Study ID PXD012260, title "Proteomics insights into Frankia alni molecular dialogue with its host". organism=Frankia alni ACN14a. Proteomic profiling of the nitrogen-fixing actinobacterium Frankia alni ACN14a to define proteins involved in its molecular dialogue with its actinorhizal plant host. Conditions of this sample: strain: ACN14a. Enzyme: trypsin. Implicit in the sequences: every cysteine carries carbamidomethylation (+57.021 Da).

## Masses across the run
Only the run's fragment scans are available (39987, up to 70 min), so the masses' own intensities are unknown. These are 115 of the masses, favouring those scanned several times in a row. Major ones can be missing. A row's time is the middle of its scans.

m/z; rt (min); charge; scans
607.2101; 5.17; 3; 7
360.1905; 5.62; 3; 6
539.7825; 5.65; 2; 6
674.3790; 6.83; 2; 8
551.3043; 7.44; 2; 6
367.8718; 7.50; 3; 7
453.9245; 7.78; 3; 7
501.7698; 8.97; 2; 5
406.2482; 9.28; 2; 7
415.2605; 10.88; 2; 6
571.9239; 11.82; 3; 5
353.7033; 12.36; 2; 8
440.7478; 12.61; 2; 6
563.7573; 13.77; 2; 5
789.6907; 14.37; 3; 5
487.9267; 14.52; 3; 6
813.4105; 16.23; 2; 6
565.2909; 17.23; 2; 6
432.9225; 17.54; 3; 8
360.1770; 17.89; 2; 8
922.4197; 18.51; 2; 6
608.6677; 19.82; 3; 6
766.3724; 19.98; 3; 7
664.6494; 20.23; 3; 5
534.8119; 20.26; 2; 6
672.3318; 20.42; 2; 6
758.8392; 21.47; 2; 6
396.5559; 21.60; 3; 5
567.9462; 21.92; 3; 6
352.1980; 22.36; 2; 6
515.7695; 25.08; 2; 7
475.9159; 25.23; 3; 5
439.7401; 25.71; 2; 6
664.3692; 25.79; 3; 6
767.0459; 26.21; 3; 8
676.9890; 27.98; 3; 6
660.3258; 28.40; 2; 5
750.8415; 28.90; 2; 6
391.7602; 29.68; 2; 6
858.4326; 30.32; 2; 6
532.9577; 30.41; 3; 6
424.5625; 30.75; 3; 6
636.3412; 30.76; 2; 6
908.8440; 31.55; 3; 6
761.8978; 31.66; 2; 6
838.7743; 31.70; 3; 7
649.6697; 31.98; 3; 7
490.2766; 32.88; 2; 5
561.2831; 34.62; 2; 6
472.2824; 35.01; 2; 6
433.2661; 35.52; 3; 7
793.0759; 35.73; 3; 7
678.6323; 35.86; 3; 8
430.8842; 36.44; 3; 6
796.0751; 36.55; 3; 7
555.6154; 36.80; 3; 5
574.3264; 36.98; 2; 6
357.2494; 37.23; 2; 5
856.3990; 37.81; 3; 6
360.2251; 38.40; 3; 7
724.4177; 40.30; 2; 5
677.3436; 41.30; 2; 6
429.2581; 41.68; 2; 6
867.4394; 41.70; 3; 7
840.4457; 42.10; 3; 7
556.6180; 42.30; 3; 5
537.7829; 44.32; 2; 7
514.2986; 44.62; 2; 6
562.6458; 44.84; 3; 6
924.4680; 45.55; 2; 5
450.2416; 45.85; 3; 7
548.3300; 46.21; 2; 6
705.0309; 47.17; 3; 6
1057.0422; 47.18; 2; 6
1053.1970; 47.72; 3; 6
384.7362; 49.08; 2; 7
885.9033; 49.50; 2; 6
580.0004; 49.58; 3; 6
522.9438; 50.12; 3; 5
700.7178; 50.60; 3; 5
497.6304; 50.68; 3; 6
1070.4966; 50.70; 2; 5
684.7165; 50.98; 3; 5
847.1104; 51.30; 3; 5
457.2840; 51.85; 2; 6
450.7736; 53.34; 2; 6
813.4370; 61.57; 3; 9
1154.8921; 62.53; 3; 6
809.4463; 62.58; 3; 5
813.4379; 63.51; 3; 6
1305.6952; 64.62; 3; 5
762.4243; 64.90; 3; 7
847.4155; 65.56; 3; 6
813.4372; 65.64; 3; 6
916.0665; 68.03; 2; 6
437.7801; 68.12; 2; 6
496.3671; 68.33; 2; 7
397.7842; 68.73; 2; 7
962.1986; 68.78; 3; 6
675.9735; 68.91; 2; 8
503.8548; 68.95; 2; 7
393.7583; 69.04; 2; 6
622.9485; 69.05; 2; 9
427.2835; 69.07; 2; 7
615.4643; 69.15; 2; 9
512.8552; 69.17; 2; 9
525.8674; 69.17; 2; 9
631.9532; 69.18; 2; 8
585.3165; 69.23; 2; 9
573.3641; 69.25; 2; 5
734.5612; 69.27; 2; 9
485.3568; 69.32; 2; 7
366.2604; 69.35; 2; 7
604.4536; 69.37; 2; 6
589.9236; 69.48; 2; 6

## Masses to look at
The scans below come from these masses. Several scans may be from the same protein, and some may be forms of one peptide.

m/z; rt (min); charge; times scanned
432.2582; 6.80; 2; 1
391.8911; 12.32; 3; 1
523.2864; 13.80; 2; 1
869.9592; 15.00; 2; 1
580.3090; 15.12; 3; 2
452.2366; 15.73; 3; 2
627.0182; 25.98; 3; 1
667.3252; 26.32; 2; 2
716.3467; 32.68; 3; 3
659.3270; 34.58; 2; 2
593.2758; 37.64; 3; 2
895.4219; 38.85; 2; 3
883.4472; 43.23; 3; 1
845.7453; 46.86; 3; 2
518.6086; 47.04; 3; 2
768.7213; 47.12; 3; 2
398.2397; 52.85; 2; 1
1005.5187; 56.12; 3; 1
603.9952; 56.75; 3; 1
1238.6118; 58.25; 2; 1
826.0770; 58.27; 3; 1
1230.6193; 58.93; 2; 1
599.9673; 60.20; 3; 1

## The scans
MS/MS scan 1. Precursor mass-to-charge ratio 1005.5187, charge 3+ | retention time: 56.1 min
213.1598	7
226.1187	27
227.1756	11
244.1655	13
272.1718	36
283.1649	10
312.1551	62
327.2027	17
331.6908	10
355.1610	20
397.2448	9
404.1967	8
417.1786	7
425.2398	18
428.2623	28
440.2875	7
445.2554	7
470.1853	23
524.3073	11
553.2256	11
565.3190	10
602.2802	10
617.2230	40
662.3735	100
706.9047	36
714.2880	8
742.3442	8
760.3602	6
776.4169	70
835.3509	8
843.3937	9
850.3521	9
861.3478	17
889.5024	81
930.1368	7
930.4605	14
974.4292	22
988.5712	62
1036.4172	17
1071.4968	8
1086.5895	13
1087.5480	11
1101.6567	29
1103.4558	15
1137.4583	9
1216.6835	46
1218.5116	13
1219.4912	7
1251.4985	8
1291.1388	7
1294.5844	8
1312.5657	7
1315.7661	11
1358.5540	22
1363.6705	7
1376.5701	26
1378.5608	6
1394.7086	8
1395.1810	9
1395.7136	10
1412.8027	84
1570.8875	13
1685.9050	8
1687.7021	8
Fragment annotation: y2 +PR at 272.1718 | y4 +GV at 428.2623 | y5 +H at 565.3190 | y5(2+) at 283.1649 | y6 +P at 662.3735 | y6(2+) at 331.6908 | y7 +N at 776.4169 | y8 +L at 889.5024 | y8(2+) at 445.2554 | y9 +V at 988.5712 | y10 +I at 1101.6567 | y11 +D at 1216.6835 | y13 +PV at 1412.8027 | y13(2+) at 706.9047 | y15 +GT at 1570.8875 | y16 +D at 1685.9050 | b2 +IL at 227.1756 | b7 at 843.3937 | b25-NH3(2+) at 1363.6705 | internal-PQ at 226.1187 | internal-PVD at 312.1551 | internal-PQE at 355.1610 | internal-PVDI at 425.2398 | internal-PVDIV at 524.3073 | internal-PFLED at 602.2802 | internal-PQEDM[Oxidation] at 617.2230
Potential peptides:
#1 ILPQEDM[Oxidation]PFLEDGTPVDIVLNPHGVPR	99%
Protein: DNA-directed RNA polymerase subunit beta (rpoB, Q0RRT0)
Likely also present: VLNLVEAMDAEGFGGCTNTGECTNACPK, charge 3, m/z 1005.77; its peaks: b2 at 213.1598 | y2 at 244.1655 | b3 at 327.2027 | y3 at 404.1967 | b4 at 440.2875 | y7 at 850.3521 | y9 at 1036.4172

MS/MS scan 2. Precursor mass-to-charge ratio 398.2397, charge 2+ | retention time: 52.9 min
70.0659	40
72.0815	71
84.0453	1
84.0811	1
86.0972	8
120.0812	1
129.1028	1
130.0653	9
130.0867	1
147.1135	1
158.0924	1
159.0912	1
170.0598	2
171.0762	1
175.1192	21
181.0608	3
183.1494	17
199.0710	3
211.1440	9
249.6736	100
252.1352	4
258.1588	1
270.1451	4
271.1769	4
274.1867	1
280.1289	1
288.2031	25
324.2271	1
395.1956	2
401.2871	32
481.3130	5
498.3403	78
Fragment annotation: y1 +R at 175.1192 | y2 +L at 288.2031 | y3 +L at 401.2871 | y4 +P at 498.3403 | y4(2+) at 249.6736 | b2 +[Gln->pyro-Glu]-QS at 199.0710 | b4 +VP at 395.1956 | y1-NH3 at 158.0924 | y2-NH3 at 271.1769 | y4-NH3 at 481.3130 | b2-H2O at 181.0608 | b3-H2O at 280.1289 | a1 at 84.0453 | a2 at 171.0762 | a3 at 270.1451 | internal-PL-CO at 183.1494 | internal-PL at 211.1440 | internal-PLL at 324.2271 | immonium P at 70.0659 | immonium V at 72.0815 | immonium L/I at 86.0972
Potential peptides:
#1 [Gln->pyro-Glu]-QSVPLLR	99%
Protein: DNA-directed RNA polymerase subunit beta (rpoB, Q0RRT0)

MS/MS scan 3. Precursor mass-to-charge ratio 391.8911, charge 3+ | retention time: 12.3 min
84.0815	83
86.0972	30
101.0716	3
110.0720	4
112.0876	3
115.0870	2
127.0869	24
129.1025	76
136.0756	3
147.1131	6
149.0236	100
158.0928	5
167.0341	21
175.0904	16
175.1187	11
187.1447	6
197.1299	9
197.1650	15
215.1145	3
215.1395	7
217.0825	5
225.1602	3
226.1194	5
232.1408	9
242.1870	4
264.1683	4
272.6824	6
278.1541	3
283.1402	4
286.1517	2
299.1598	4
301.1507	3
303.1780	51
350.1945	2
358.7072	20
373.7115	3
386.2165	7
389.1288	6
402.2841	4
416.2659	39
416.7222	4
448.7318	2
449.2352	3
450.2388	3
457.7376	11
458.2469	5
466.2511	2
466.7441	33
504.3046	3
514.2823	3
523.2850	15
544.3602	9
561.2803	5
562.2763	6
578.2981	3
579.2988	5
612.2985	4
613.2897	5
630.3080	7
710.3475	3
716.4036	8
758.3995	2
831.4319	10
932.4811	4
Fragment annotation: y1 +R at 175.1187 | y2 +G at 232.1408 | y3 +A at 303.1780 | y4 +L at 416.2659 | y5 +K at 544.3602 | y5(2+) at 272.6824 | y7 +GD at 716.4036 | y7(2+) at 358.7072 | y8 +D at 831.4319 | y9 +T at 932.4811 | y9(2+) at 466.7441 | y10(2+) +I at 523.2850 | b2 +KI at 242.1870 | b6 at 630.3080 | b7 +K at 758.3995 | y1-NH3 at 158.0928 | y2-NH3 at 215.1145 | y3-NH3 at 286.1517 | y5-NH3(2+) at 264.1683 | y7-NH3(2+) at 350.1945 | y9-H2O(2+) at 457.7376 | y10-H2O(2+) at 514.2823 | b2-NH3 at 225.1602 | b6-H2O at 612.2985 | b6-NH3 at 613.2897 | precursor-NH3(3+) at 386.2165 | internal-GDK at 301.1507 | internal-TDGD at 389.1288 | immonium K-NH3 at 84.0815 | immonium L/I at 86.0972 | immonium R-NH3 at 112.0876
Potential peptides:
#1 KITDGDKLAGR	99%
Protein: DNA-directed RNA polymerase subunit beta (rpoB, Q0RRT0)

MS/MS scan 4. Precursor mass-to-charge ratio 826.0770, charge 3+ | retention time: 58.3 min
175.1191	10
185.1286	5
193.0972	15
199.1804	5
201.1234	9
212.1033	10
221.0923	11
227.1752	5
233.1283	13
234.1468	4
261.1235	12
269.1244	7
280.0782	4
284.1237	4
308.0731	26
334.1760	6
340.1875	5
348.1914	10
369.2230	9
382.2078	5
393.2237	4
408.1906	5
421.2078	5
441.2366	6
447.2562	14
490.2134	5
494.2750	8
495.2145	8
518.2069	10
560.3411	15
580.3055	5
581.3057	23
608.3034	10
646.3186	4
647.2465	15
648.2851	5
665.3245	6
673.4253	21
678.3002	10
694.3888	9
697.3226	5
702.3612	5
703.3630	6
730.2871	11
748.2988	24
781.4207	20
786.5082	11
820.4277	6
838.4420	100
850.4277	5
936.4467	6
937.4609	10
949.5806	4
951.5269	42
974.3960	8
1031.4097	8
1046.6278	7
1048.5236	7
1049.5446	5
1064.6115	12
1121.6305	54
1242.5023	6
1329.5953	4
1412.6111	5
Fragment annotation: y1 +R at 175.1191 | y3 +FA at 393.2237 | y4 +T at 494.2750 | y5 +S at 581.3057 | y6 +L at 694.3888 | y7 +S at 781.4207 | y8 +G at 838.4420 | y9 +I at 951.5269 | y10 +L at 1064.6115 | y11 +G at 1121.6305 | b2 +M[Oxidation]C at 308.0731 | b4 +PI at 518.2069 | b5 +E at 647.2465 | b6 +T at 748.2988 | b8 +PE at 974.3960 | b9 +G at 1031.4097 | b11 +PN at 1242.5023 | b13 +IG at 1412.6111 | y7-H2O(2+) at 382.2078 | y8-H2O at 820.4277 | b6-H2O at 730.2871 | a2 at 280.0782 | a4 at 490.2134 | internal-LI-CO at 199.1804 | internal-SL at 201.1234 | internal-PN at 212.1033 | internal-LI at 227.1752 | internal-GPN at 269.1244 | internal-PEG at 284.1237 | internal-PIE at 340.1875 | internal-PIET at 441.2366 | internal-PEGPNI at 608.3034
Potential peptides:
#1 M[Oxidation]CPIETPEGPNIGLIGSLSTFAR	99%
Protein: DNA-directed RNA polymerase subunit beta (rpoB, Q0RRT0)

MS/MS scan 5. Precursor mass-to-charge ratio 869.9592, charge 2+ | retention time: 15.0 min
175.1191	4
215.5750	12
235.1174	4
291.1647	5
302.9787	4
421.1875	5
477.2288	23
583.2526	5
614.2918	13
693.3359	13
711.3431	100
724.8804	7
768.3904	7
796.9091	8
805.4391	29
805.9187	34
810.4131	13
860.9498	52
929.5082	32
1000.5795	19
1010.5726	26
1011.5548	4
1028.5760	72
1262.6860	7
Fragment annotation: y3 +SGK at 291.1647 | y5 +GE at 477.2288 | y6 +H at 614.2918 | y7 +P at 711.3431 | y8 +V at 810.4131 | y15(2+) at 805.4391 | b8 at 929.5082 | b9 +V at 1028.5760 | b11 +PH at 1262.6860 | b13(2+) +GE at 724.8804 | b14(2+) +S at 768.3904 | b15(2+) +G at 796.9091 | y7-H2O at 693.3359 | b9-H2O at 1010.5726 | b9-NH3 at 1011.5548 | a9 at 1000.5795 | precursor-H2O(2+) at 860.9498 | internal-PH at 235.1174 | internal-PHGE at 421.1875
Potential peptides:
#1 EVRDTSLKVPHGESGK	99%
Protein: DNA-directed RNA polymerase subunit beta (rpoB, Q0RRT0)

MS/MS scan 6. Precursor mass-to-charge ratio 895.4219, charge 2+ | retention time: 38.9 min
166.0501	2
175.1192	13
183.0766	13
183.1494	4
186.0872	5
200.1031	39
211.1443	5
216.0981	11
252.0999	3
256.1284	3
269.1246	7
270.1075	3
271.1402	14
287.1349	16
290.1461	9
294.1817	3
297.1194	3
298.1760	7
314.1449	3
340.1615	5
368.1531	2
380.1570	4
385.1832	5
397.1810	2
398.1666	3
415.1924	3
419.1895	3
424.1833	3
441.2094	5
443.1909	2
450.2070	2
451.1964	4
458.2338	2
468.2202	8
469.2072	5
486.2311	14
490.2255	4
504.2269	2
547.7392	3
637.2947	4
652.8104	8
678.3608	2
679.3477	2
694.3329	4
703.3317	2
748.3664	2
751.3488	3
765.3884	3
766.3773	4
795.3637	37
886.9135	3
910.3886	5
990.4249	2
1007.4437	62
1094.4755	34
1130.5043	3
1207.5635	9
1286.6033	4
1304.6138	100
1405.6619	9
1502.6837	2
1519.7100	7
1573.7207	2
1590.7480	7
Fragment annotation: y1 +R at 175.1192 | y2 +D at 290.1461 | y3 +E at 419.1895 | y4 +A at 490.2255 | y5 +F at 637.2947 | y7 +GT at 795.3637 | y8 +D at 910.3886 | y9 +P at 1007.4437 | y9(2+) at 504.2269 | y10 +S at 1094.4755 | y10(2+) at 547.7392 | y11 +L at 1207.5635 | y12 +P at 1304.6138 | y12(2+) at 652.8104 | y13 +T at 1405.6619 | y13(2+) at 703.3317 | y14 +N at 1519.7100 | y15 +A at 1590.7480 | b2 +AQ at 200.1031 | b3 +A at 271.1402 | b4 +N at 385.1832 | b5 +T at 486.2311 | y9-NH3 at 990.4249 | y12-H2O at 1286.6033 | y13-H2O(2+) at 694.3329 | y14-NH3 at 1502.6837 | y14-H2O(2+) at 751.3488 | y15-NH3 at 1573.7207 | b2-NH3 at 183.0766 | b4-NH3 at 368.1531 | b5-H2O at 468.2202 | b5-NH3 at 469.2072 | b7-H2O at 678.3608 | b7-NH3 at 679.3477 | b8-H2O at 765.3884 | b8-NH3 at 766.3773 | a5 at 458.2338 | precursor-NH3(2+) at 886.9135 | internal-PL-CO at 183.1494 | internal-AN at 186.0872 | internal-PL at 211.1443 | internal-NT at 216.0981 | internal-ANT-H2O at 269.1246 | internal-PDG at 270.1075 | internal-ANT at 287.1349 | internal-PLS at 298.1760 | internal-QAN at 314.1449 | internal-QANT at 415.1924
Potential peptides:
#1 AQANTPLSPDGTFAEDR	99%
Protein: DNA-directed RNA polymerase subunit beta (rpoB, Q0RRT0)

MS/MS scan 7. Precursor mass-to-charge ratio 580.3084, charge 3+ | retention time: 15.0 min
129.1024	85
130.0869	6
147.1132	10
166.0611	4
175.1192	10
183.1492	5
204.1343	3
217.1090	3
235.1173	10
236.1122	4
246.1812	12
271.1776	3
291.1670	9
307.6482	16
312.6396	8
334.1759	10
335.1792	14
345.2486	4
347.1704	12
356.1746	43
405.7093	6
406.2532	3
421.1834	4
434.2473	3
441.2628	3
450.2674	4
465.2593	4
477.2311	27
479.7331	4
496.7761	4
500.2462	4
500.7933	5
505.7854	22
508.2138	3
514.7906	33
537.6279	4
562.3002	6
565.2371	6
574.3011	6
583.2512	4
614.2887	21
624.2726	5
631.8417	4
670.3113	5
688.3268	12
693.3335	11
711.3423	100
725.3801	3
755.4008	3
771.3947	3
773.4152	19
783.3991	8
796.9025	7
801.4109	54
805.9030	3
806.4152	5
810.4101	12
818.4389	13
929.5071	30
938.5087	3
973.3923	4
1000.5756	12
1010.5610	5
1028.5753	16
The same neutral mass as scan 5, at another charge and at about the same time. The peaks in common include that scan's b8, b9, b15(2+), y3, y5, y6, y7 and y8.
Fragment annotation: y1 +K at 147.1132 | y2 +G at 204.1343 | y3 +S at 291.1670 | y5 +GE at 477.2311 | y6 +H at 614.2887 | y6(2+) at 307.6482 | y7 +P at 711.3423 | y7(2+) at 356.1746 | y8 +V at 810.4101 | y8(2+) at 405.7093 | y9 +K at 938.5087 | b4 at 500.2462 | b6 +TS at 688.3268 | b7 +L at 801.4109 | b8 +K at 929.5071 | b8(2+) at 465.2593 | b9 +V at 1028.5753 | b9(2+) at 514.7906 | b11(2+) +PH at 631.8417 | b15(2+) at 796.9025 | y1-H2O at 129.1024 | y1-NH3 at 130.0869 | y7-H2O at 693.3335 | y7-H2O(2+) at 347.1704 | b6-H2O at 670.3113 | b7-H2O at 783.3991 | b9-H2O at 1010.5610 | b9-H2O(2+) at 505.7854 | a7 at 773.4152 | a9 at 1000.5756 | precursor-H2O(3+) at 574.3011 | internal-PH at 235.1173 | internal-PHGE at 421.1834 | internal-PHGES at 508.2138 | internal-PHGESG at 565.2371
Potential peptides:
#1 EVRDTSLKVPHGESGK	99%
Protein: DNA-directed RNA polymerase subunit beta (rpoB, Q0RRT0)

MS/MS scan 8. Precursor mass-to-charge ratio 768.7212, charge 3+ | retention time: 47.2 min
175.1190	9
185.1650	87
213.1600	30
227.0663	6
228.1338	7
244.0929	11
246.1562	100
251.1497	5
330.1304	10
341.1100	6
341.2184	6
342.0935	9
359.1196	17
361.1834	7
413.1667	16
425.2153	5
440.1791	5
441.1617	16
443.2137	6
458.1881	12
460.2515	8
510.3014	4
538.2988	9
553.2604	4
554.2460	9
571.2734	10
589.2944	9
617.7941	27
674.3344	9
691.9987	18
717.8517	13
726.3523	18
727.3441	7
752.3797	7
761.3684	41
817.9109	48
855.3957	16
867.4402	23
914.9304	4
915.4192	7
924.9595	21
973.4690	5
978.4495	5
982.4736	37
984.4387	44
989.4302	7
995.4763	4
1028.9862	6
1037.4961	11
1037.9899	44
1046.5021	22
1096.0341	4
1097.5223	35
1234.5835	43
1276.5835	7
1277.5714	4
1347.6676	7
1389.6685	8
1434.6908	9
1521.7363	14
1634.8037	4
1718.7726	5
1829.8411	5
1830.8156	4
Fragment annotation: y1 +R at 175.1190 | y2 +A at 246.1562 | y3 +D at 361.1834 | y4 +V at 460.2515 | y5 +E at 589.2944 | y6 +H at 726.3523 | y7 +E at 855.3957 | y8 +E at 984.4387 | y9 +I at 1097.5223 | y10 +H at 1234.5835 | y10(2+) at 617.7941 | y11 +I at 1347.6676 | y11(2+) at 674.3344 | y12 +S at 1434.6908 | y12(2+) at 717.8517 | y13 +S at 1521.7363 | y13(2+) at 761.3684 | y14 +L at 1634.8037 | y14(2+) at 817.9109 | y15(2+) +V at 867.4402 | y16(2+) +D at 924.9595 | y17(2+) +D at 982.4736 | y18(2+) +Q at 1046.5021 | y19(2+) +V at 1096.0341 | b2 +LV at 213.1600 | b3 +Q at 341.2184 | b5 +DD at 571.2734 | y17-H2O(2+) at 973.4690 | y18-H2O(2+) at 1037.4961 | y18-NH3(2+) at 1037.9899 | b5-H2O at 553.2604 | b5-NH3 at 554.2460 | a2 at 185.1650 | internal-VQ at 228.1338 | internal-QD at 244.0929 | internal-IH at 251.1497 | internal-DDV at 330.1304 | internal-QDD at 359.1196 | internal-SSIH at 425.2153 | internal-DDVL at 443.2137 | internal-VQDD at 458.1881
Potential peptides:
#1 LVQDDVLSSIHIEEHEVDAR	99%
Protein: DNA-directed RNA polymerase subunit beta (rpoB, Q0RRT0)

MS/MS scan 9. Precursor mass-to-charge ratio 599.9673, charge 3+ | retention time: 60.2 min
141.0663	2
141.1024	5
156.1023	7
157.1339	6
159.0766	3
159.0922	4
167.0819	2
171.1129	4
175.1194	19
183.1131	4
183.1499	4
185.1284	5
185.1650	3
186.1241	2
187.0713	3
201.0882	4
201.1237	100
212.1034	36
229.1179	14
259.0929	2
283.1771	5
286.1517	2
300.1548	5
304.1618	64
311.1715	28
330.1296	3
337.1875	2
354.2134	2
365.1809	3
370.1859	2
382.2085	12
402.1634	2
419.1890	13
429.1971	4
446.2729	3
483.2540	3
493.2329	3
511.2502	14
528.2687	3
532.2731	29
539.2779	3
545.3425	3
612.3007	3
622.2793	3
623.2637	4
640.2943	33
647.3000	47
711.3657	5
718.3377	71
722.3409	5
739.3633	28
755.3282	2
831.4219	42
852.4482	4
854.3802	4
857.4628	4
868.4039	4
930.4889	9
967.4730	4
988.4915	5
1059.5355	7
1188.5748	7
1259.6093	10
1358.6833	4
Fragment annotation: y1 +R at 175.1194 | y2 +E at 304.1618 | y3 +D at 419.1890 | y4 +L at 532.2731 | y5 +D at 647.3000 | y6 +A at 718.3377 | y7 +L at 831.4219 | y8 +V at 930.4889 | y9 +E at 1059.5355 | y10 +E at 1188.5748 | y11 +A at 1259.6093 | y12 +V at 1358.6833 | b2 +DI at 229.1179 | b5 +PNV at 539.2779 | b7 +AE at 739.3633 | b8 +E at 868.4039 | b9 +V at 967.4730 | y2-H2O at 286.1517 | y3-NH3 at 402.1634 | b7-NH3 at 722.3409 | a2 at 201.1237 | a7 at 711.3657 | internal-LA-CO at 157.1339 | internal-AD-CO at 159.0766 | internal-VA at 171.1129 | internal-LA at 185.1284 | internal-AD at 187.0713 | internal-AE at 201.0882 | internal-PN at 212.1034 | internal-EE at 259.0929 | internal-VAE at 300.1548 | internal-PNV at 311.1715 | internal-AEE at 330.1296 | internal-PNVA at 382.2085 | internal-VAEE at 429.1971 | internal-PNVAE at 511.2502 | internal-PNVAEE at 640.2943
Potential peptides:
#1 DIPNVAEEVLADLDER	99%
Protein: DNA-directed RNA polymerase subunit beta (rpoB, Q0RRT0)

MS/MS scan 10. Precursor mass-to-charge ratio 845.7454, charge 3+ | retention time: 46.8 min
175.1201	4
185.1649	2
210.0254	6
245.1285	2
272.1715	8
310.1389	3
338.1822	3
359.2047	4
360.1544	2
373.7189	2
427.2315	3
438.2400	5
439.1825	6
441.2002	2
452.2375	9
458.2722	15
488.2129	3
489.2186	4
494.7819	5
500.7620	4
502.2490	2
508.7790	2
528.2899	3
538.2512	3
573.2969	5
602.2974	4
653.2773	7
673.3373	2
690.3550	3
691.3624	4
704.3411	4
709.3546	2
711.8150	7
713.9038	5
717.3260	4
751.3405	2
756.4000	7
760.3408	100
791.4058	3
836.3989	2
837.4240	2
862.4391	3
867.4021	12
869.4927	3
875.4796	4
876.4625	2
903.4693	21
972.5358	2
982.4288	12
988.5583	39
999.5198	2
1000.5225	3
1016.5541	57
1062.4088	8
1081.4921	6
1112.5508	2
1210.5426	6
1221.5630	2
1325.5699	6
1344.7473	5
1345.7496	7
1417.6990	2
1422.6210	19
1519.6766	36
Fragment annotation: y1 +R at 175.1201 | y2 +P at 272.1715 | y3 +S at 359.2047 | y4 +V at 458.2722 | y5 +D at 573.2969 | y6 +M at 704.3411 | y7 +Y at 867.4021 | y8 +D at 982.4288 | y9 +V at 1081.4921 | y10 +E at 1210.5426 | y11 +D at 1325.5699 | y12 +P at 1422.6210 | y12(2+) at 711.8150 | y13 +P at 1519.6766 | y13(2+) at 760.3408 | b5 at 528.2899 | b7 +VE at 756.4000 | b8 +F at 903.4693 | b8(2+) at 452.2375 | b9 +I at 1016.5541 | b9(2+) at 508.7790 | y13-H2O(2+) at 751.3405 | b9-NH3 at 999.5198 | a8 at 875.4796 | a9 at 988.5583 | internal-PPD at 310.1389 | internal-PPDE at 439.1825 | internal-PDEV at 441.2002 | internal-PPDEV at 538.2512 | internal-PPDEVD at 653.2773
Potential peptides:
#1 RKGGEVEFIPPDEVDYMDVSPR	99%
Protein: DNA-directed RNA polymerase subunit beta (rpoB, Q0RRT0)

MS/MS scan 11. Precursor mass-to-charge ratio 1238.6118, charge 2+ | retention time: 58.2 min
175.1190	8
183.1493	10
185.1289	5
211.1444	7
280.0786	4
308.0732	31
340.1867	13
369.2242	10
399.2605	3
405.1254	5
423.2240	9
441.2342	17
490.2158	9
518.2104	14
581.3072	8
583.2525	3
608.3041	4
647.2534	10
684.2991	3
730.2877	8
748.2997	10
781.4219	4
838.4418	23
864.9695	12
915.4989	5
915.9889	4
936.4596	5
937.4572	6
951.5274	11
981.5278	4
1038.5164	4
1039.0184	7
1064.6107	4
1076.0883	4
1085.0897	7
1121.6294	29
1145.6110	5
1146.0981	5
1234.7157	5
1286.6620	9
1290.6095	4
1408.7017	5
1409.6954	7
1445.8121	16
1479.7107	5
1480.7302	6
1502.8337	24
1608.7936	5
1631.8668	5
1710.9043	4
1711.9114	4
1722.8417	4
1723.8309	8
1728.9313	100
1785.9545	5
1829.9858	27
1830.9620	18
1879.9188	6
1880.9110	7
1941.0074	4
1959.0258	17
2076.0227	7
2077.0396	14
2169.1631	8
The same neutral mass as scan 4, at another charge and at about the same time. The peaks in common include scan 4's b6, y1, y5, y7, y8, y9, y10 and y11.
Fragment annotation: y1 +R at 175.1190 | y5 at 581.3072 | y7 +SL at 781.4219 | y8 +G at 838.4418 | y9 +I at 951.5274 | y10 +L at 1064.6107 | y11 +G at 1121.6294 | y12 +I at 1234.7157 | y14 +PN at 1445.8121 | y15 +G at 1502.8337 | y16 +E at 1631.8668 | y17 +P at 1728.9313 | y17(2+) at 864.9695 | y18 +T at 1829.9858 | y18(2+) at 915.4989 | y19 +E at 1959.0258 | y21 +PI at 2169.1631 | y21(2+) at 1085.0897 | b2 +M[Oxidation]C at 308.0732 | b3 +P at 405.1254 | b4 +I at 518.2104 | b5 +E at 647.2534 | b6 +T at 748.2997 | y17-H2O at 1710.9043 | y17-NH3 at 1711.9114 | y19-H2O at 1941.0074 | b5-CH4SO at 583.2525 | b6-CH4SO at 684.2991 | b6-H2O at 730.2877 | a2 at 280.0786 | a4 at 490.2158 | internal-PI-CO at 183.1493 | internal-PI at 211.1444 | internal-PIE at 340.1867 | internal-PIET at 441.2342 | internal-PEGPNI at 608.3041
Potential peptides:
#1 M[Oxidation]CPIETPEGPNIGLIGSLSTFAR	99%
Protein: DNA-directed RNA polymerase subunit beta (rpoB, Q0RRT0)

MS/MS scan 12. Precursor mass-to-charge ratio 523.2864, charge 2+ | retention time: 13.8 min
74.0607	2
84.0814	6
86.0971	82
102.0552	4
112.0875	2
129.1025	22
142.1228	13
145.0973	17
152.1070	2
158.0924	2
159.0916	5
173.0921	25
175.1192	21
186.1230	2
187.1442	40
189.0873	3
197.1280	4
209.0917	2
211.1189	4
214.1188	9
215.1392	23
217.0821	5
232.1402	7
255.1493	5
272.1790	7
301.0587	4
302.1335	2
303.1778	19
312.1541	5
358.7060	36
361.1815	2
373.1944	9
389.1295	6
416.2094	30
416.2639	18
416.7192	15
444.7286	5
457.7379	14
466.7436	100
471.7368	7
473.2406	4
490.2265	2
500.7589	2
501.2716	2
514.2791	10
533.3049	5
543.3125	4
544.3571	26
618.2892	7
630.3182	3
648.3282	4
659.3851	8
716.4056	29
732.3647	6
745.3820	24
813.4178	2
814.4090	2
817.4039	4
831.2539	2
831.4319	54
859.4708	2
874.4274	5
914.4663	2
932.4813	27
Compared with scan 3, this peptide measures about 128.09 Da lighter. The peaks in common include that scan's y3, y4, y5, y7, y7(2+), y8, y9 and y9(2+).
Fragment annotation: y1 +R at 175.1192 | y2 +G at 232.1402 | y3 +A at 303.1778 | y4 +L at 416.2639 | y5 +K at 544.3571 | y6 +D at 659.3851 | y7 +G at 716.4056 | y7(2+) at 358.7060 | y8 +D at 831.4319 | y9 +T at 932.4813 | y9(2+) at 466.7436 | b2 +IT at 215.1392 | y1-NH3 at 158.0924 | y8-H2O at 813.4178 | y8-NH3 at 814.4090 | y9-H2O at 914.4663 | y9-H2O(2+) at 457.7379 | b2-H2O at 197.1280 | b3-H2O at 312.1541 | a2 at 187.1442 | precursor-H2O(2+) at 514.2791 | internal-TD-CO at 189.0873 | internal-TD at 217.0821 | internal-TDGD at 389.1295 | immonium T at 74.0607 | immonium K-NH3 at 84.0814 | immonium L/I at 86.0971 | immonium R-NH3 at 112.0875
Potential peptides:
#1 ITDGDKLAGR	99%
Protein: DNA-directed RNA polymerase subunit beta (rpoB, Q0RRT0)

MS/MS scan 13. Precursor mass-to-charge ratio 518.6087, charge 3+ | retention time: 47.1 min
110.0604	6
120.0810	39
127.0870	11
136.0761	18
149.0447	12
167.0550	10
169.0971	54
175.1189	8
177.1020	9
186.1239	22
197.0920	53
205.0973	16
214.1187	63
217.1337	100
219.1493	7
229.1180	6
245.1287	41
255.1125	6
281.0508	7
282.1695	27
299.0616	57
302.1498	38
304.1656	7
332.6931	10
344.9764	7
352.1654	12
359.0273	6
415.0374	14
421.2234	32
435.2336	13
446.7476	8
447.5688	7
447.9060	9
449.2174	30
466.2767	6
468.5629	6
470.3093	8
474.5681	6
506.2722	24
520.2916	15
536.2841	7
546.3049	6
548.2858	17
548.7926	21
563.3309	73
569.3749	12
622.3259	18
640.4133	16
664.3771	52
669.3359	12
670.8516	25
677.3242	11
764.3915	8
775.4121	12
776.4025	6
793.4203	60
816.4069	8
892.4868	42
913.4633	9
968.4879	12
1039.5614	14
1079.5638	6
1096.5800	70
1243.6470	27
Fragment annotation: y3 +YRK at 466.2767 | y4 +P at 563.3309 | y4(2+) at 282.1695 | y5 +T at 664.3771 | y5(2+) at 332.6931 | y6 +E at 793.4203 | y7 +V at 892.4868 | y7(2+) at 446.7476 | y8 +F at 1039.5614 | y9 +G at 1096.5800 | y9(2+) at 548.7926 | y10 +F at 1243.6470 | y10(2+) at 622.3259 | y11(2+) +P at 670.8516 | y11(3+) at 447.5688 | b2 +VN at 214.1187 | y4-NH3 at 546.3049 | y6-H2O at 775.4121 | b2-NH3 at 197.0920 | a2 at 186.1239 | internal-FG-CO at 177.1020 | internal-FG at 205.0973 | internal-PF-CO at 217.1337 | internal-VE at 229.1180 | internal-PF at 245.1287 | internal-PFG at 302.1498 | internal-GFV at 304.1656 | internal-FGF at 352.1654 | internal-PFGF at 449.2174 | internal-PFGFV at 548.2858 | immonium F at 120.0810 | immonium Y at 136.0761 | y11(3+)+i at 447.9060
Potential peptides:
#1 VNPFGFVETPYRK	99%
Protein: DNA-directed RNA polymerase subunit beta (rpoB, Q0RRT0)

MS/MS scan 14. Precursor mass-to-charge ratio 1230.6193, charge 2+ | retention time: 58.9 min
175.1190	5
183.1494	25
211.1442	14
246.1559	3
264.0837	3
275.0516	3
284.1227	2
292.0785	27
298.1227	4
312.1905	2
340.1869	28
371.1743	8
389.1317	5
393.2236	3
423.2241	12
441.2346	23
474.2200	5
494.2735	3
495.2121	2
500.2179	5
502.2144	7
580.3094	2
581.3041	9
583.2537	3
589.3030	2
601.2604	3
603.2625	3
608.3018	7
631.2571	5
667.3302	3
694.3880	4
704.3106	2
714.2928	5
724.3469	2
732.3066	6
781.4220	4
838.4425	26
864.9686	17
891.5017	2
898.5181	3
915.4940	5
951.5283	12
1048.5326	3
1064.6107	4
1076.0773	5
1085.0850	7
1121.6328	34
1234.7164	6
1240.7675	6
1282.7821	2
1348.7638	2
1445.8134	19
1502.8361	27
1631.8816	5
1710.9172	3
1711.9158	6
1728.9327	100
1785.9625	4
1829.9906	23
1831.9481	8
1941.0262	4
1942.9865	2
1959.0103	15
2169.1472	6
Compared with scan 11, the neutral mass is about 15.98 Da lighter. The peaks in common include scan 11's y16, y17, y17(2+), y18, y18(2+), y19, y21 and y21(2+). Moved by the same mass: that scan's b3 to 389.1317, b4 to 502.2144, b5 to 631.2571, b6 to 732.3066.
Fragment annotation: y1 +R at 175.1190 | y2 +A at 246.1559 | y3 +F at 393.2236 | y4 +T at 494.2735 | y5 +S at 581.3041 | y6 +L at 694.3880 | y7 +S at 781.4220 | y8 +G at 838.4425 | y9 +I at 951.5283 | y10 +L at 1064.6107 | y11 +G at 1121.6328 | y12 +I at 1234.7164 | y13 +N at 1348.7638 | y14 +P at 1445.8134 | y15 +G at 1502.8361 | y16 +E at 1631.8816 | y17 +P at 1728.9327 | y17(2+) at 864.9686 | y18 +T at 1829.9906 | y18(2+) at 915.4940 | y19 +E at 1959.0103 | y21 +PI at 2169.1472 | y21(2+) at 1085.0850 | b2 +MC at 292.0785 | b3 +P at 389.1317 | b4 +I at 502.2144 | b5 +E at 631.2571 | b6 +T at 732.3066 | y17-H2O at 1710.9172 | y17-NH3 at 1711.9158 | y19-H2O at 1941.0262 | y21-H2O(2+) at 1076.0773 | b6-H2O at 714.2928 | a2 at 264.0837 | a4 at 474.2200 | a5 at 603.2625 | a6 at 704.3106 | internal-PI-CO at 183.1494 | internal-PI at 211.1442 | internal-PEG at 284.1227 | internal-PIE at 340.1869 | internal-CPI at 371.1743 | internal-PIET at 441.2346 | internal-CPIE at 500.2179 | internal-PEGPNI at 608.3018 | internal-PIETPE at 667.3302
Potential peptides:
#1 MCPIETPEGPNIGLIGSLSTFAR	99%
Protein: DNA-directed RNA polymerase subunit beta (rpoB, Q0RRT0)

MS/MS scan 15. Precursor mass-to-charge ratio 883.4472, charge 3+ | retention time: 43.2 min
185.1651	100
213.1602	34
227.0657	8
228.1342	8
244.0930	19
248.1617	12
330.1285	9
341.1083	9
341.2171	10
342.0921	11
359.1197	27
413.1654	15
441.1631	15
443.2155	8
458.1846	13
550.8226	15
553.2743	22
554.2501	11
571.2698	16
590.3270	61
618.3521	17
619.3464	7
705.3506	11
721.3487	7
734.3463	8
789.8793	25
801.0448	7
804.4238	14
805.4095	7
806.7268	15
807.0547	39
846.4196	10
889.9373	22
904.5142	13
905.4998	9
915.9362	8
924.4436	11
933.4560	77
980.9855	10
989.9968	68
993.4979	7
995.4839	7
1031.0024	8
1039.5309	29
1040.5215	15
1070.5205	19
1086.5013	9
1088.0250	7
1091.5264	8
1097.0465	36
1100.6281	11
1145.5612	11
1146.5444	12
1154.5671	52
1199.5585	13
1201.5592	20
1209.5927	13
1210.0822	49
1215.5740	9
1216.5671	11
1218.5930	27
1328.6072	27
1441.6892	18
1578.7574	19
Compared with scan 8, this peptide measures about 344.18 Da heavier. Shared peaks include that scan's b2, b3 and b5. Shifted by that mass: that scan's y2 to 590.3270 (y5 here), y3 to 705.3506 (y6 here), y4 to 804.4238 (y7 here), y5 to 933.4560 (y8 here), y6 to 1070.5205 (y9 here).
Fragment annotation: y2 +TK at 248.1617 | y5 +ARD at 590.3270 | y6 +D at 705.3506 | y7 +V at 804.4238 | y8 +E at 933.4560 | y9 +H at 1070.5205 | y10 +E at 1199.5585 | y11 +E at 1328.6072 | y12 +I at 1441.6892 | y12(2+) at 721.3487 | y13 +H at 1578.7574 | y13(2+) at 789.8793 | y14(2+) +I at 846.4196 | y15(2+) +S at 889.9373 | y17(2+) +LS at 989.9968 | y18(2+) +V at 1039.5309 | y19(2+) +D at 1097.0465 | y20(2+) +D at 1154.5671 | y21(2+) +Q at 1218.5930 | b2 +LV at 213.1602 | b3 +Q at 341.2171 | b5 +DD at 571.2698 | y16-H2O(2+) at 924.4436 | y17-H2O(2+) at 980.9855 | y18-NH3(2+) at 1031.0024 | y19-H2O(2+) at 1088.0250 | y20-H2O(2+) at 1145.5612 | y21-H2O(2+) at 1209.5927 | y21-NH3(2+) at 1210.0822 | b5-NH3 at 554.2501 | a2 at 185.1651 | internal-VQ at 228.1342 | internal-QD at 244.0930 | internal-DDV at 330.1285 | internal-QDD at 359.1197 | internal-DDVL at 443.2155 | internal-VQDD at 458.1846
Potential peptides:
#1 LVQDDVLSSIHIEEHEVDARDTK	99%
Protein: DNA-directed RNA polymerase subunit beta (rpoB, Q0RRT0)

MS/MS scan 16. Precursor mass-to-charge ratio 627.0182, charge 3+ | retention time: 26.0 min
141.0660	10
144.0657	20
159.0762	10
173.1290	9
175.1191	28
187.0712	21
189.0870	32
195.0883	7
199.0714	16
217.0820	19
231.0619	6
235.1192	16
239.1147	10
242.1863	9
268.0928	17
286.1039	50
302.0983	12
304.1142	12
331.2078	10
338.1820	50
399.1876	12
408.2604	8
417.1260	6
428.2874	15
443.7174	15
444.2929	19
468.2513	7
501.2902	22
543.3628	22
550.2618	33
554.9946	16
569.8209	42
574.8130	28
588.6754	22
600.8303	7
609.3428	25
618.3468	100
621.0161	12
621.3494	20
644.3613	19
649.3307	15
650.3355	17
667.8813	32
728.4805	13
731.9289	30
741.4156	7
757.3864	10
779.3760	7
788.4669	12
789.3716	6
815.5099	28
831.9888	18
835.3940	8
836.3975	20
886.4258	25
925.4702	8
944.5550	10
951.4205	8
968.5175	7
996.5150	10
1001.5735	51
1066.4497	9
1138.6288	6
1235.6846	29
Fragment annotation: y1 +R at 175.1191 | y3 +GV at 331.2078 | y4 +I at 444.2929 | y5 +V at 543.3628 | y7 +GK at 728.4805 | y8 +S at 815.5099 | y8(2+) at 408.2604 | y9 +E at 944.5550 | y10 +G at 1001.5735 | y10(2+) at 501.2902 | y11 +H at 1138.6288 | y11(2+) at 569.8209 | y12 +P at 1235.6846 | y12(2+) at 618.3468 | y13(2+) +V at 667.8813 | y14(2+) +K at 731.9289 | y15(2+) +L at 788.4669 | y16(2+) +S at 831.9888 | y16(3+) at 554.9946 | y17(3+) +T at 588.6754 | b2 +DT at 217.0820 | b3 +S at 304.1142 | b6 +LKV at 644.3613 | b7 +P at 741.4156 | b9(2+) +HG at 468.2513 | y12-H2O(2+) at 609.3428 | b2-H2O at 199.0714 | b3-H2O at 286.1039 | b4-H2O at 399.1876 | a2 at 189.0870 | precursor-H2O(3+) at 621.0161 | precursor-NH3(3+) at 621.3494 | internal-HG at 195.0883 | internal-PH at 235.1192 | internal-LK at 242.1863 | internal-SLKV at 428.2874
Potential peptides:
#1 DTSLKVPHGESGKVIGVR	99%
Protein: DNA-directed RNA polymerase subunit beta (rpoB, Q0RRT0)
Likely also present: ADDDGEVPDYR, charge 2, m/z 626.26; its peaks: b2 at 187.0712 | b3 at 302.0983 | y2 at 338.1820 | b4 at 417.1260 | y4 at 550.2618 | y5 at 649.3307 | y7 at 835.3940

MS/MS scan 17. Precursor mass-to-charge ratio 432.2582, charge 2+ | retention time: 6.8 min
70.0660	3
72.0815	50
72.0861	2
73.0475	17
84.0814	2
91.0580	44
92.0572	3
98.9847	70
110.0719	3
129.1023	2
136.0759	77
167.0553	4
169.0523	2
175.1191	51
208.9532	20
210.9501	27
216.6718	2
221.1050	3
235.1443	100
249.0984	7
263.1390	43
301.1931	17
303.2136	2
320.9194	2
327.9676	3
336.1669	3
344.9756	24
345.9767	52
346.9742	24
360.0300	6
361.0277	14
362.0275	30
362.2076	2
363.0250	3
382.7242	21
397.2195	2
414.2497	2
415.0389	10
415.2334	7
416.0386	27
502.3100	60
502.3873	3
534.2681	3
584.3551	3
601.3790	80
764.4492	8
Fragment annotation: y1 +R at 175.1191 | y2 +K at 303.2136 | y4 +AQ at 502.3100 | y5 +V at 601.3790 | y5(2+) at 301.1931 | y6 +Y at 764.4492 | y6(2+) at 382.7242 | b2 +VY at 263.1390 | b3 +V at 362.2076 | y3-NH3 at 414.2497 | y5-NH3 at 584.3551 | b4-H2O at 415.2334 | a2 at 235.1443 | immonium V at 72.0815 | immonium K-NH3 at 84.0814 | immonium Y at 136.0759
Potential peptides:
#1 VYVAQKR	99%
Protein: DNA-directed RNA polymerase subunit beta (rpoB, Q0RRT0)

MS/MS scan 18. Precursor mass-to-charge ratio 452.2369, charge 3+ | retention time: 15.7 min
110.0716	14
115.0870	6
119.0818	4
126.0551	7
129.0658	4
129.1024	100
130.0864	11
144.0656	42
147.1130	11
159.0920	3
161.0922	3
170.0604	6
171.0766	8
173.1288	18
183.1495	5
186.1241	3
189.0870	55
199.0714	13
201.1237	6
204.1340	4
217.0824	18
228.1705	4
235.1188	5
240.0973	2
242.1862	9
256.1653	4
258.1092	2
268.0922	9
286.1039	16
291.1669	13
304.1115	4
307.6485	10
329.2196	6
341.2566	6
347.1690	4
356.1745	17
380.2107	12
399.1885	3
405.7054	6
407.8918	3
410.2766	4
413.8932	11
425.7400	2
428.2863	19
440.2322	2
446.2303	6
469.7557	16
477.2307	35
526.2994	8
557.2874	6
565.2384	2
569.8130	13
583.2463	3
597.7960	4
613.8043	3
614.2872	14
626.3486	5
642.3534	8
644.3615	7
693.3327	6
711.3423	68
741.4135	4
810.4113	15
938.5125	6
Relative to scan 7, the neutral mass is about 384.21 Da lighter. Shared peaks include scan 7's y5, y6, y6(2+), y7, y7(2+), y8, y8(2+) and y9. Moved by the same mass: that scan's b6 to 304.1115 (b3 here), b9 to 644.3615 (b6 here).
Fragment annotation: y1 +K at 147.1130 | y2 +G at 204.1340 | y3 +S at 291.1669 | y5 +GE at 477.2307 | y6 +H at 614.2872 | y6(2+) at 307.6485 | y7 +P at 711.3423 | y7(2+) at 356.1745 | y8 +V at 810.4113 | y8(2+) at 405.7054 | y9 +K at 938.5125 | y9(2+) at 469.7557 | y10(2+) +L at 526.2994 | y11(2+) +S at 569.8130 | y11(3+) at 380.2107 | y12(3+) +T at 413.8932 | b2 +DT at 217.0824 | b3 +S at 304.1115 | b6 +LKV at 644.3615 | b7 +P at 741.4135 | y1-H2O at 129.1024 | y1-NH3 at 130.0864 | y2-H2O at 186.1241 | y7-H2O at 693.3327 | y7-H2O(2+) at 347.1690 | b2-H2O at 199.0714 | b3-H2O at 286.1039 | b4-H2O at 399.1885 | b6-H2O at 626.3486 | a2 at 189.0870 | precursor-H2O(3+) at 446.2303 | internal-SL-CO at 173.1288 | internal-SL at 201.1237 | internal-KV at 228.1705 | internal-PH at 235.1188 | internal-LK at 242.1862 | internal-SLK at 329.2196 | internal-LKV at 341.2566 | internal-SLKV at 428.2863 | internal-PHGESG at 565.2384 | immonium H at 110.0716
Potential peptides:
#1 DTSLKVPHGESGK	99%
Protein: DNA-directed RNA polymerase subunit beta (rpoB, Q0RRT0)

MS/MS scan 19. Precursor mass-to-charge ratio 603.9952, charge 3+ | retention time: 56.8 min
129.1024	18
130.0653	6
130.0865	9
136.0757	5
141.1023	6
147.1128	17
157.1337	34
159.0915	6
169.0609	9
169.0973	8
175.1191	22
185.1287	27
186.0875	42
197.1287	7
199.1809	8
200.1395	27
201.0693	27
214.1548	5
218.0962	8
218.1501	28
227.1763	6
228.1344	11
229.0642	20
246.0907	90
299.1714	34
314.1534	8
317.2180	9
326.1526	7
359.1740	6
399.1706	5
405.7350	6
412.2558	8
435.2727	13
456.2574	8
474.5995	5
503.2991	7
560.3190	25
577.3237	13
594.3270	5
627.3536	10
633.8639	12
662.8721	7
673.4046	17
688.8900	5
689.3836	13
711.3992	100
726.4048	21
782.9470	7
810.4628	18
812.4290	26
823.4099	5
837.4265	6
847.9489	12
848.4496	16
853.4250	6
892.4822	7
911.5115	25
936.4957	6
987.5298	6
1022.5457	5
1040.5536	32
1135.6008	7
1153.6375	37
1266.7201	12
Fragment annotation: y1 +K at 147.1128 | y2 +A at 218.1501 | y3 +V at 317.2180 | y4 +W at 503.2991 | y5 +G at 560.3190 | y6 +L at 673.4046 | y7 +H at 810.4628 | y7(2+) at 405.7350 | y8 +T at 911.5115 | y8(2+) at 456.2574 | y9 +E at 1040.5536 | y10 +L at 1153.6375 | y10(2+) at 577.3237 | y11 +I at 1266.7201 | y11(2+) at 633.8639 | y13(2+) +GQ at 726.4048 | y14(2+) +I at 782.9470 | b2 +MN at 246.0907 | b3 +I at 359.1740 | y1-H2O at 129.1024 | y1-NH3 at 130.0865 | y2-H2O at 200.1395 | y9-H2O at 1022.5457 | y12-H2O(2+) at 688.8900 | y12-NH3(2+) at 689.3836 | b2-NH3 at 229.0642 | b4-NH3 at 399.1706 | a2 at 218.0962 | internal-GQ at 186.0875 | internal-IL-CO at 199.1809 | internal-IL at 227.1763 | internal-NI at 228.1344 | internal-IGQ at 299.1714 | internal-IGQI at 412.2558 | immonium W at 159.0915
Potential peptides:
#1 MNIGQILETHLGWVAK	99%
Protein: DNA-directed RNA polymerase subunit beta (rpoB, Q0RRT0)

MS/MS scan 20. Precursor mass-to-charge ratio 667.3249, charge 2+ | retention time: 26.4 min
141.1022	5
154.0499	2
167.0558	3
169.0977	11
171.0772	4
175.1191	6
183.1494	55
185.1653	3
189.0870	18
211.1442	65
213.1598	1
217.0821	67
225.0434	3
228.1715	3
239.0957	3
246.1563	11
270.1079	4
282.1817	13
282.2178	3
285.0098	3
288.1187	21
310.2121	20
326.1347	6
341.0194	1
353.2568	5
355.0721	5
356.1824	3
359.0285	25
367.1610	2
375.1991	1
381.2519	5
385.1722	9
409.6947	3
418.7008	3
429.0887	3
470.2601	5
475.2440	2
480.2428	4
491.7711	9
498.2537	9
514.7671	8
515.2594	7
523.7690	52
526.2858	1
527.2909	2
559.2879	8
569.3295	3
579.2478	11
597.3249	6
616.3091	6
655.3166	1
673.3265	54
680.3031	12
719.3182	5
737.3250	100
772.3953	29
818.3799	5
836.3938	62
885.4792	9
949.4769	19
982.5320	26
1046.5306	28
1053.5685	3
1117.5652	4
Fragment annotation: y1 +R at 175.1191 | y2 +A at 246.1563 | y3 +E at 375.1991 | y6 +TGM[Oxidation] at 680.3031 | y7 +G at 737.3250 | y8 +V at 836.3938 | y8(2+) at 418.7008 | y9 +L at 949.4769 | y9(2+) at 475.2440 | y10 +P at 1046.5306 | y10(2+) at 523.7690 | y11 +A at 1117.5652 | y11(2+) at 559.2879 | b2 +SE at 217.0821 | b3 +A at 288.1187 | b4 +P at 385.1722 | b5 +L at 498.2537 | b6 +V at 597.3249 | y6-CH4SO at 616.3091 | y7-CH4SO at 673.3265 | y7-H2O at 719.3182 | y8-CH4SO at 772.3953 | y8-H2O at 818.3799 | y8-H2O(2+) at 409.6947 | y9-CH4SO at 885.4792 | y10-CH4SO at 982.5320 | y10-CH4SO(2+) at 491.7711 | y10-H2O(2+) at 514.7671 | y10-NH3(2+) at 515.2594 | y11-CH4SO at 1053.5685 | y11-CH4SO(2+) at 527.2909 | b3-H2O at 270.1079 | b4-H2O at 367.1610 | b5-H2O at 480.2428 | a2 at 189.0870 | a5 at 470.2601 | a6 at 569.3295 | internal-AP-CO at 141.1022 | internal-AP at 169.0977 | internal-PL-CO at 183.1494 | internal-LV-CO at 185.1653 | internal-PL at 211.1442 | internal-LV at 213.1598 | internal-APL at 282.1817 | internal-PLV at 310.2121 | internal-APLV at 381.2519
Potential peptides:
#1 SEAPLVGTGM[Oxidation]EAR	99%
Protein: DNA-directed RNA polymerase subunit beta (rpoB, Q0RRT0)

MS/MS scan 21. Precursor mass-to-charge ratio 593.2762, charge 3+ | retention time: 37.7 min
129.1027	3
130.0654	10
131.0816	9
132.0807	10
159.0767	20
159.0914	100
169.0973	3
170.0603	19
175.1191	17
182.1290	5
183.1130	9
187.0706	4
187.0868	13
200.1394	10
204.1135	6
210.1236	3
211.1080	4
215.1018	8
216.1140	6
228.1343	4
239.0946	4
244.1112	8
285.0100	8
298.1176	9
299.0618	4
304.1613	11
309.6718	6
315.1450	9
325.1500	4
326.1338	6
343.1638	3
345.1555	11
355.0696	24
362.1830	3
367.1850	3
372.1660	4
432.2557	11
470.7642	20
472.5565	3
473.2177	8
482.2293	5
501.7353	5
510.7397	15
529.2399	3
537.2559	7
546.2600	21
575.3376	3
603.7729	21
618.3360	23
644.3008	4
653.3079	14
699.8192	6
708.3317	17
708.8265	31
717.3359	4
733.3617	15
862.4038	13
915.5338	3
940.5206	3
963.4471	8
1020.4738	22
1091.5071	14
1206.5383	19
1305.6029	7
Fragment annotation: y1 +R at 175.1191 | y2 +E at 304.1613 | y3 +K at 432.2557 | y4 +W at 618.3360 | y4(2+) at 309.6718 | y5 +D at 733.3617 | y5(2+) at 367.1850 | y6 +E at 862.4038 | y7 +T at 963.4471 | y7(2+) at 482.2293 | y8 +G at 1020.4738 | y8(2+) at 510.7397 | y9 +A at 1091.5071 | y9(2+) at 546.2600 | y10 +D at 1206.5383 | y10(2+) at 603.7729 | y11 +V at 1305.6029 | y11(2+) at 653.3079 | y12(2+) +Q at 717.3359 | b2 +TG at 159.0767 | b3 +W at 345.1555 | b4 +Q at 473.2177 | y8-H2O(2+) at 501.7353 | y9-H2O(2+) at 537.2559 | y11-H2O(2+) at 644.3008 | y12-H2O(2+) at 708.3317 | y12-NH3(2+) at 708.8265 | a2 at 131.0816 | internal-DA at 187.0706 | internal-QV-CO at 200.1394 | internal-VD at 215.1018 | internal-QV at 228.1343 | internal-WQ at 315.1450 | internal-QVD at 343.1638 | internal-GWQ at 372.1660 | internal-WQVD at 529.2399 | immonium W at 159.0914
Potential peptides:
#1 TGWQVDAGTEDWKER	99%
Protein: DNA-directed RNA polymerase subunit beta (rpoB, Q0RRT0)

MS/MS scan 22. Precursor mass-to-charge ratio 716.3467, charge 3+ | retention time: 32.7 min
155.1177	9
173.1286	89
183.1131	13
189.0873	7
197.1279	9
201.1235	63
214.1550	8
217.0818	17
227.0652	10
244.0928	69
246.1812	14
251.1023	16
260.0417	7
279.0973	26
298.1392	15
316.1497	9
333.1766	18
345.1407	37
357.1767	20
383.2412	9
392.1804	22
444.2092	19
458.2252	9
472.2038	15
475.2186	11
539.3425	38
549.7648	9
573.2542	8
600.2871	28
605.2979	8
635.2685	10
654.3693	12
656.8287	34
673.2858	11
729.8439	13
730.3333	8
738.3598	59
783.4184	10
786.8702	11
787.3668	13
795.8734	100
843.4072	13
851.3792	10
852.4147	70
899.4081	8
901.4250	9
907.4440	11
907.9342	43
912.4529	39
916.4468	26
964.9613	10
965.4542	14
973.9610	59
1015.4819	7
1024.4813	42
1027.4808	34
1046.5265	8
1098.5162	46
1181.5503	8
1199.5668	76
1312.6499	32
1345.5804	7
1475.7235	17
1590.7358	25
Fragment annotation: y2 +VK at 246.1812 | y3 +H at 383.2412 | y4 +R at 539.3425 | y5 +D at 654.3693 | y6 +E at 783.4184 | y7 +E at 912.4529 | y8 +D at 1027.4808 | y9 +A at 1098.5162 | y9(2+) at 549.7648 | y10 +T at 1199.5668 | y10(2+) at 600.2871 | y11 +L at 1312.6499 | y11(2+) at 656.8287 | y12 +Y at 1475.7235 | y12(2+) at 738.3598 | y13 +D at 1590.7358 | y13(2+) at 795.8734 | y14(2+) +I at 852.4147 | y15(2+) +Q at 916.4468 | y16(2+) +D at 973.9610 | y17(2+) +T at 1024.4813 | b2 +VT at 201.1235 | b3 +D at 316.1497 | b4 +Q at 444.2092 | y10-H2O at 1181.5503 | y12-NH3(2+) at 729.8439 | y13-H2O(2+) at 786.8702 | y13-NH3(2+) at 787.3668 | y14-H2O(2+) at 843.4072 | y15-H2O(2+) at 907.4440 | y15-NH3(2+) at 907.9342 | y16-H2O(2+) at 964.9613 | y16-NH3(2+) at 965.4542 | y17-H2O(2+) at 1015.4819 | b2-H2O at 183.1131 | b3-H2O at 298.1392 | a2 at 173.1286 | internal-TD-CO at 189.0873 | internal-TD at 217.0818 | internal-DQ at 244.0928 | internal-DY-CO at 251.1023 | internal-DY at 279.0973 | internal-TDQ at 345.1407 | internal-DQI at 357.1767 | internal-IDY at 392.1804 | internal-TDQI at 458.2252 | internal-DQID at 472.2038
Potential peptides:
#1 VTDQIDYLTADEEDRHVK	99%
Protein: DNA-directed RNA polymerase subunit beta (rpoB, Q0RRT0)

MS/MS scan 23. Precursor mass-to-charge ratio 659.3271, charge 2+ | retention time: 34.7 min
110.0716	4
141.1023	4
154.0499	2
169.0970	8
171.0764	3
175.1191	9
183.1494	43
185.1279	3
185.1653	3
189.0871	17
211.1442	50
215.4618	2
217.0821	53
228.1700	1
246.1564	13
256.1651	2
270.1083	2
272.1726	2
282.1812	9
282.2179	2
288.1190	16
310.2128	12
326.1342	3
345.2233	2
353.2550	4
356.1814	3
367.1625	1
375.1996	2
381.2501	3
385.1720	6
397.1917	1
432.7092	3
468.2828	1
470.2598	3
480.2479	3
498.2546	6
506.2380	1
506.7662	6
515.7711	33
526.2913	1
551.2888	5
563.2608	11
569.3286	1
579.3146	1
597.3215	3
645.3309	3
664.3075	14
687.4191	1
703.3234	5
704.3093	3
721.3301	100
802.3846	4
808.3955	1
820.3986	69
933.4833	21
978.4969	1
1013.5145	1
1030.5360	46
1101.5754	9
Against scan 20, the neutral mass is about 16.00 Da lighter. Shared peaks include that scan's b2, b3, b4, b5, b6, y1, y2 and y3. Moved by the same mass: scan 20's y6 to 664.3075, y7 to 721.3301, y8 to 820.3986, y9 to 933.4833, y10 to 1030.5360.
Fragment annotation: y1 +R at 175.1191 | y2 +A at 246.1564 | y3 +E at 375.1996 | y4 +M at 506.2380 | y5 +G at 563.2608 | y6 +T at 664.3075 | y7 +G at 721.3301 | y8 +V at 820.3986 | y9 +L at 933.4833 | y10 +P at 1030.5360 | y10(2+) at 515.7711 | y11 +A at 1101.5754 | y11(2+) at 551.2888 | b2 +SE at 217.0821 | b3 +A at 288.1190 | b4 +P at 385.1720 | b5 +L at 498.2546 | b6 +V at 597.3215 | y7-H2O at 703.3234 | y7-NH3 at 704.3093 | y8-H2O at 802.3846 | y10-NH3 at 1013.5145 | y10-H2O(2+) at 506.7662 | b3-H2O at 270.1083 | b4-H2O at 367.1625 | b5-H2O at 480.2479 | b6-H2O at 579.3146 | a2 at 189.0871 | a5 at 470.2598 | a6 at 569.3286 | internal-AP-CO at 141.1023 | internal-AP at 169.0970 | internal-PL-CO at 183.1494 | internal-PL at 211.1442 | internal-APL at 282.1812 | internal-PLV at 310.2128 | internal-APLV at 381.2501 | internal-PLVGT at 468.2828
Potential peptides:
#1 SEAPLVGTGMEAR	99%
Protein: DNA-directed RNA polymerase subunit beta (rpoB, Q0RRT0)

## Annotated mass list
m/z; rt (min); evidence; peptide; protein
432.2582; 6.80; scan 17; VYVAQKR; rpoB
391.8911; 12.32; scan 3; KITDGDKLAGR; rpoB
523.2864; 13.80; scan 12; ITDGDKLAGR; rpoB
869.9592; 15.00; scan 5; EVRDTSLKVPHGESGK; rpoB
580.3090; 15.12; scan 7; EVRDTSLKVPHGESGK; rpoB
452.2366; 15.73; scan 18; DTSLKVPHGESGK; rpoB
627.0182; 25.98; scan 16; DTSLKVPHGESGKVIGVR; rpoB
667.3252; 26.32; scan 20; SEAPLVGTGM[Oxidation]EAR; rpoB
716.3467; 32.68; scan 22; VTDQIDYLTADEEDRHVK; rpoB
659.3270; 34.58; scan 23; SEAPLVGTGMEAR; rpoB
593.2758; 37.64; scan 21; TGWQVDAGTEDWKER; rpoB
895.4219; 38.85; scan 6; AQANTPLSPDGTFAEDR; rpoB
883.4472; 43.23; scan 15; LVQDDVLSSIHIEEHEVDARDTK; rpoB
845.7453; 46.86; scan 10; RKGGEVEFIPPDEVDYMDVSPR; rpoB
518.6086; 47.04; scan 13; VNPFGFVETPYRK; rpoB
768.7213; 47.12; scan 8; LVQDDVLSSIHIEEHEVDAR; rpoB
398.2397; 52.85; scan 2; [Gln->pyro-Glu]-QSVPLLR; rpoB
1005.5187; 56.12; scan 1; ILPQEDM[Oxidation]PFLEDGTPVDIVLNPHGVPR; rpoB
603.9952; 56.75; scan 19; MNIGQILETHLGWVAK; rpoB
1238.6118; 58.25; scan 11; M[Oxidation]CPIETPEGPNIGLIGSLSTFAR; rpoB
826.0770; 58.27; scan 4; M[Oxidation]CPIETPEGPNIGLIGSLSTFAR; rpoB
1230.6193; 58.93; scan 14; MCPIETPEGPNIGLIGSLSTFAR; rpoB
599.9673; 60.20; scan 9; DIPNVAEEVLADLDER; rpoB

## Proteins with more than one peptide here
- Scans 1, 2, 3, 4, 5, 6, 7, 8, 9, 10, 11, 12, 13, 14, 15, 16, 17, 18, 19, 20, 21, 22 and 23: 19 peptides of DNA-directed RNA polymerase subunit beta (rpoB, Q0RRT0). These scans cover residues 449-484, 490-524, 529-550, 580-599, 707-729, 738-753, 797-817, 837-854, 864-890 and 892-922 of its 1141 residues.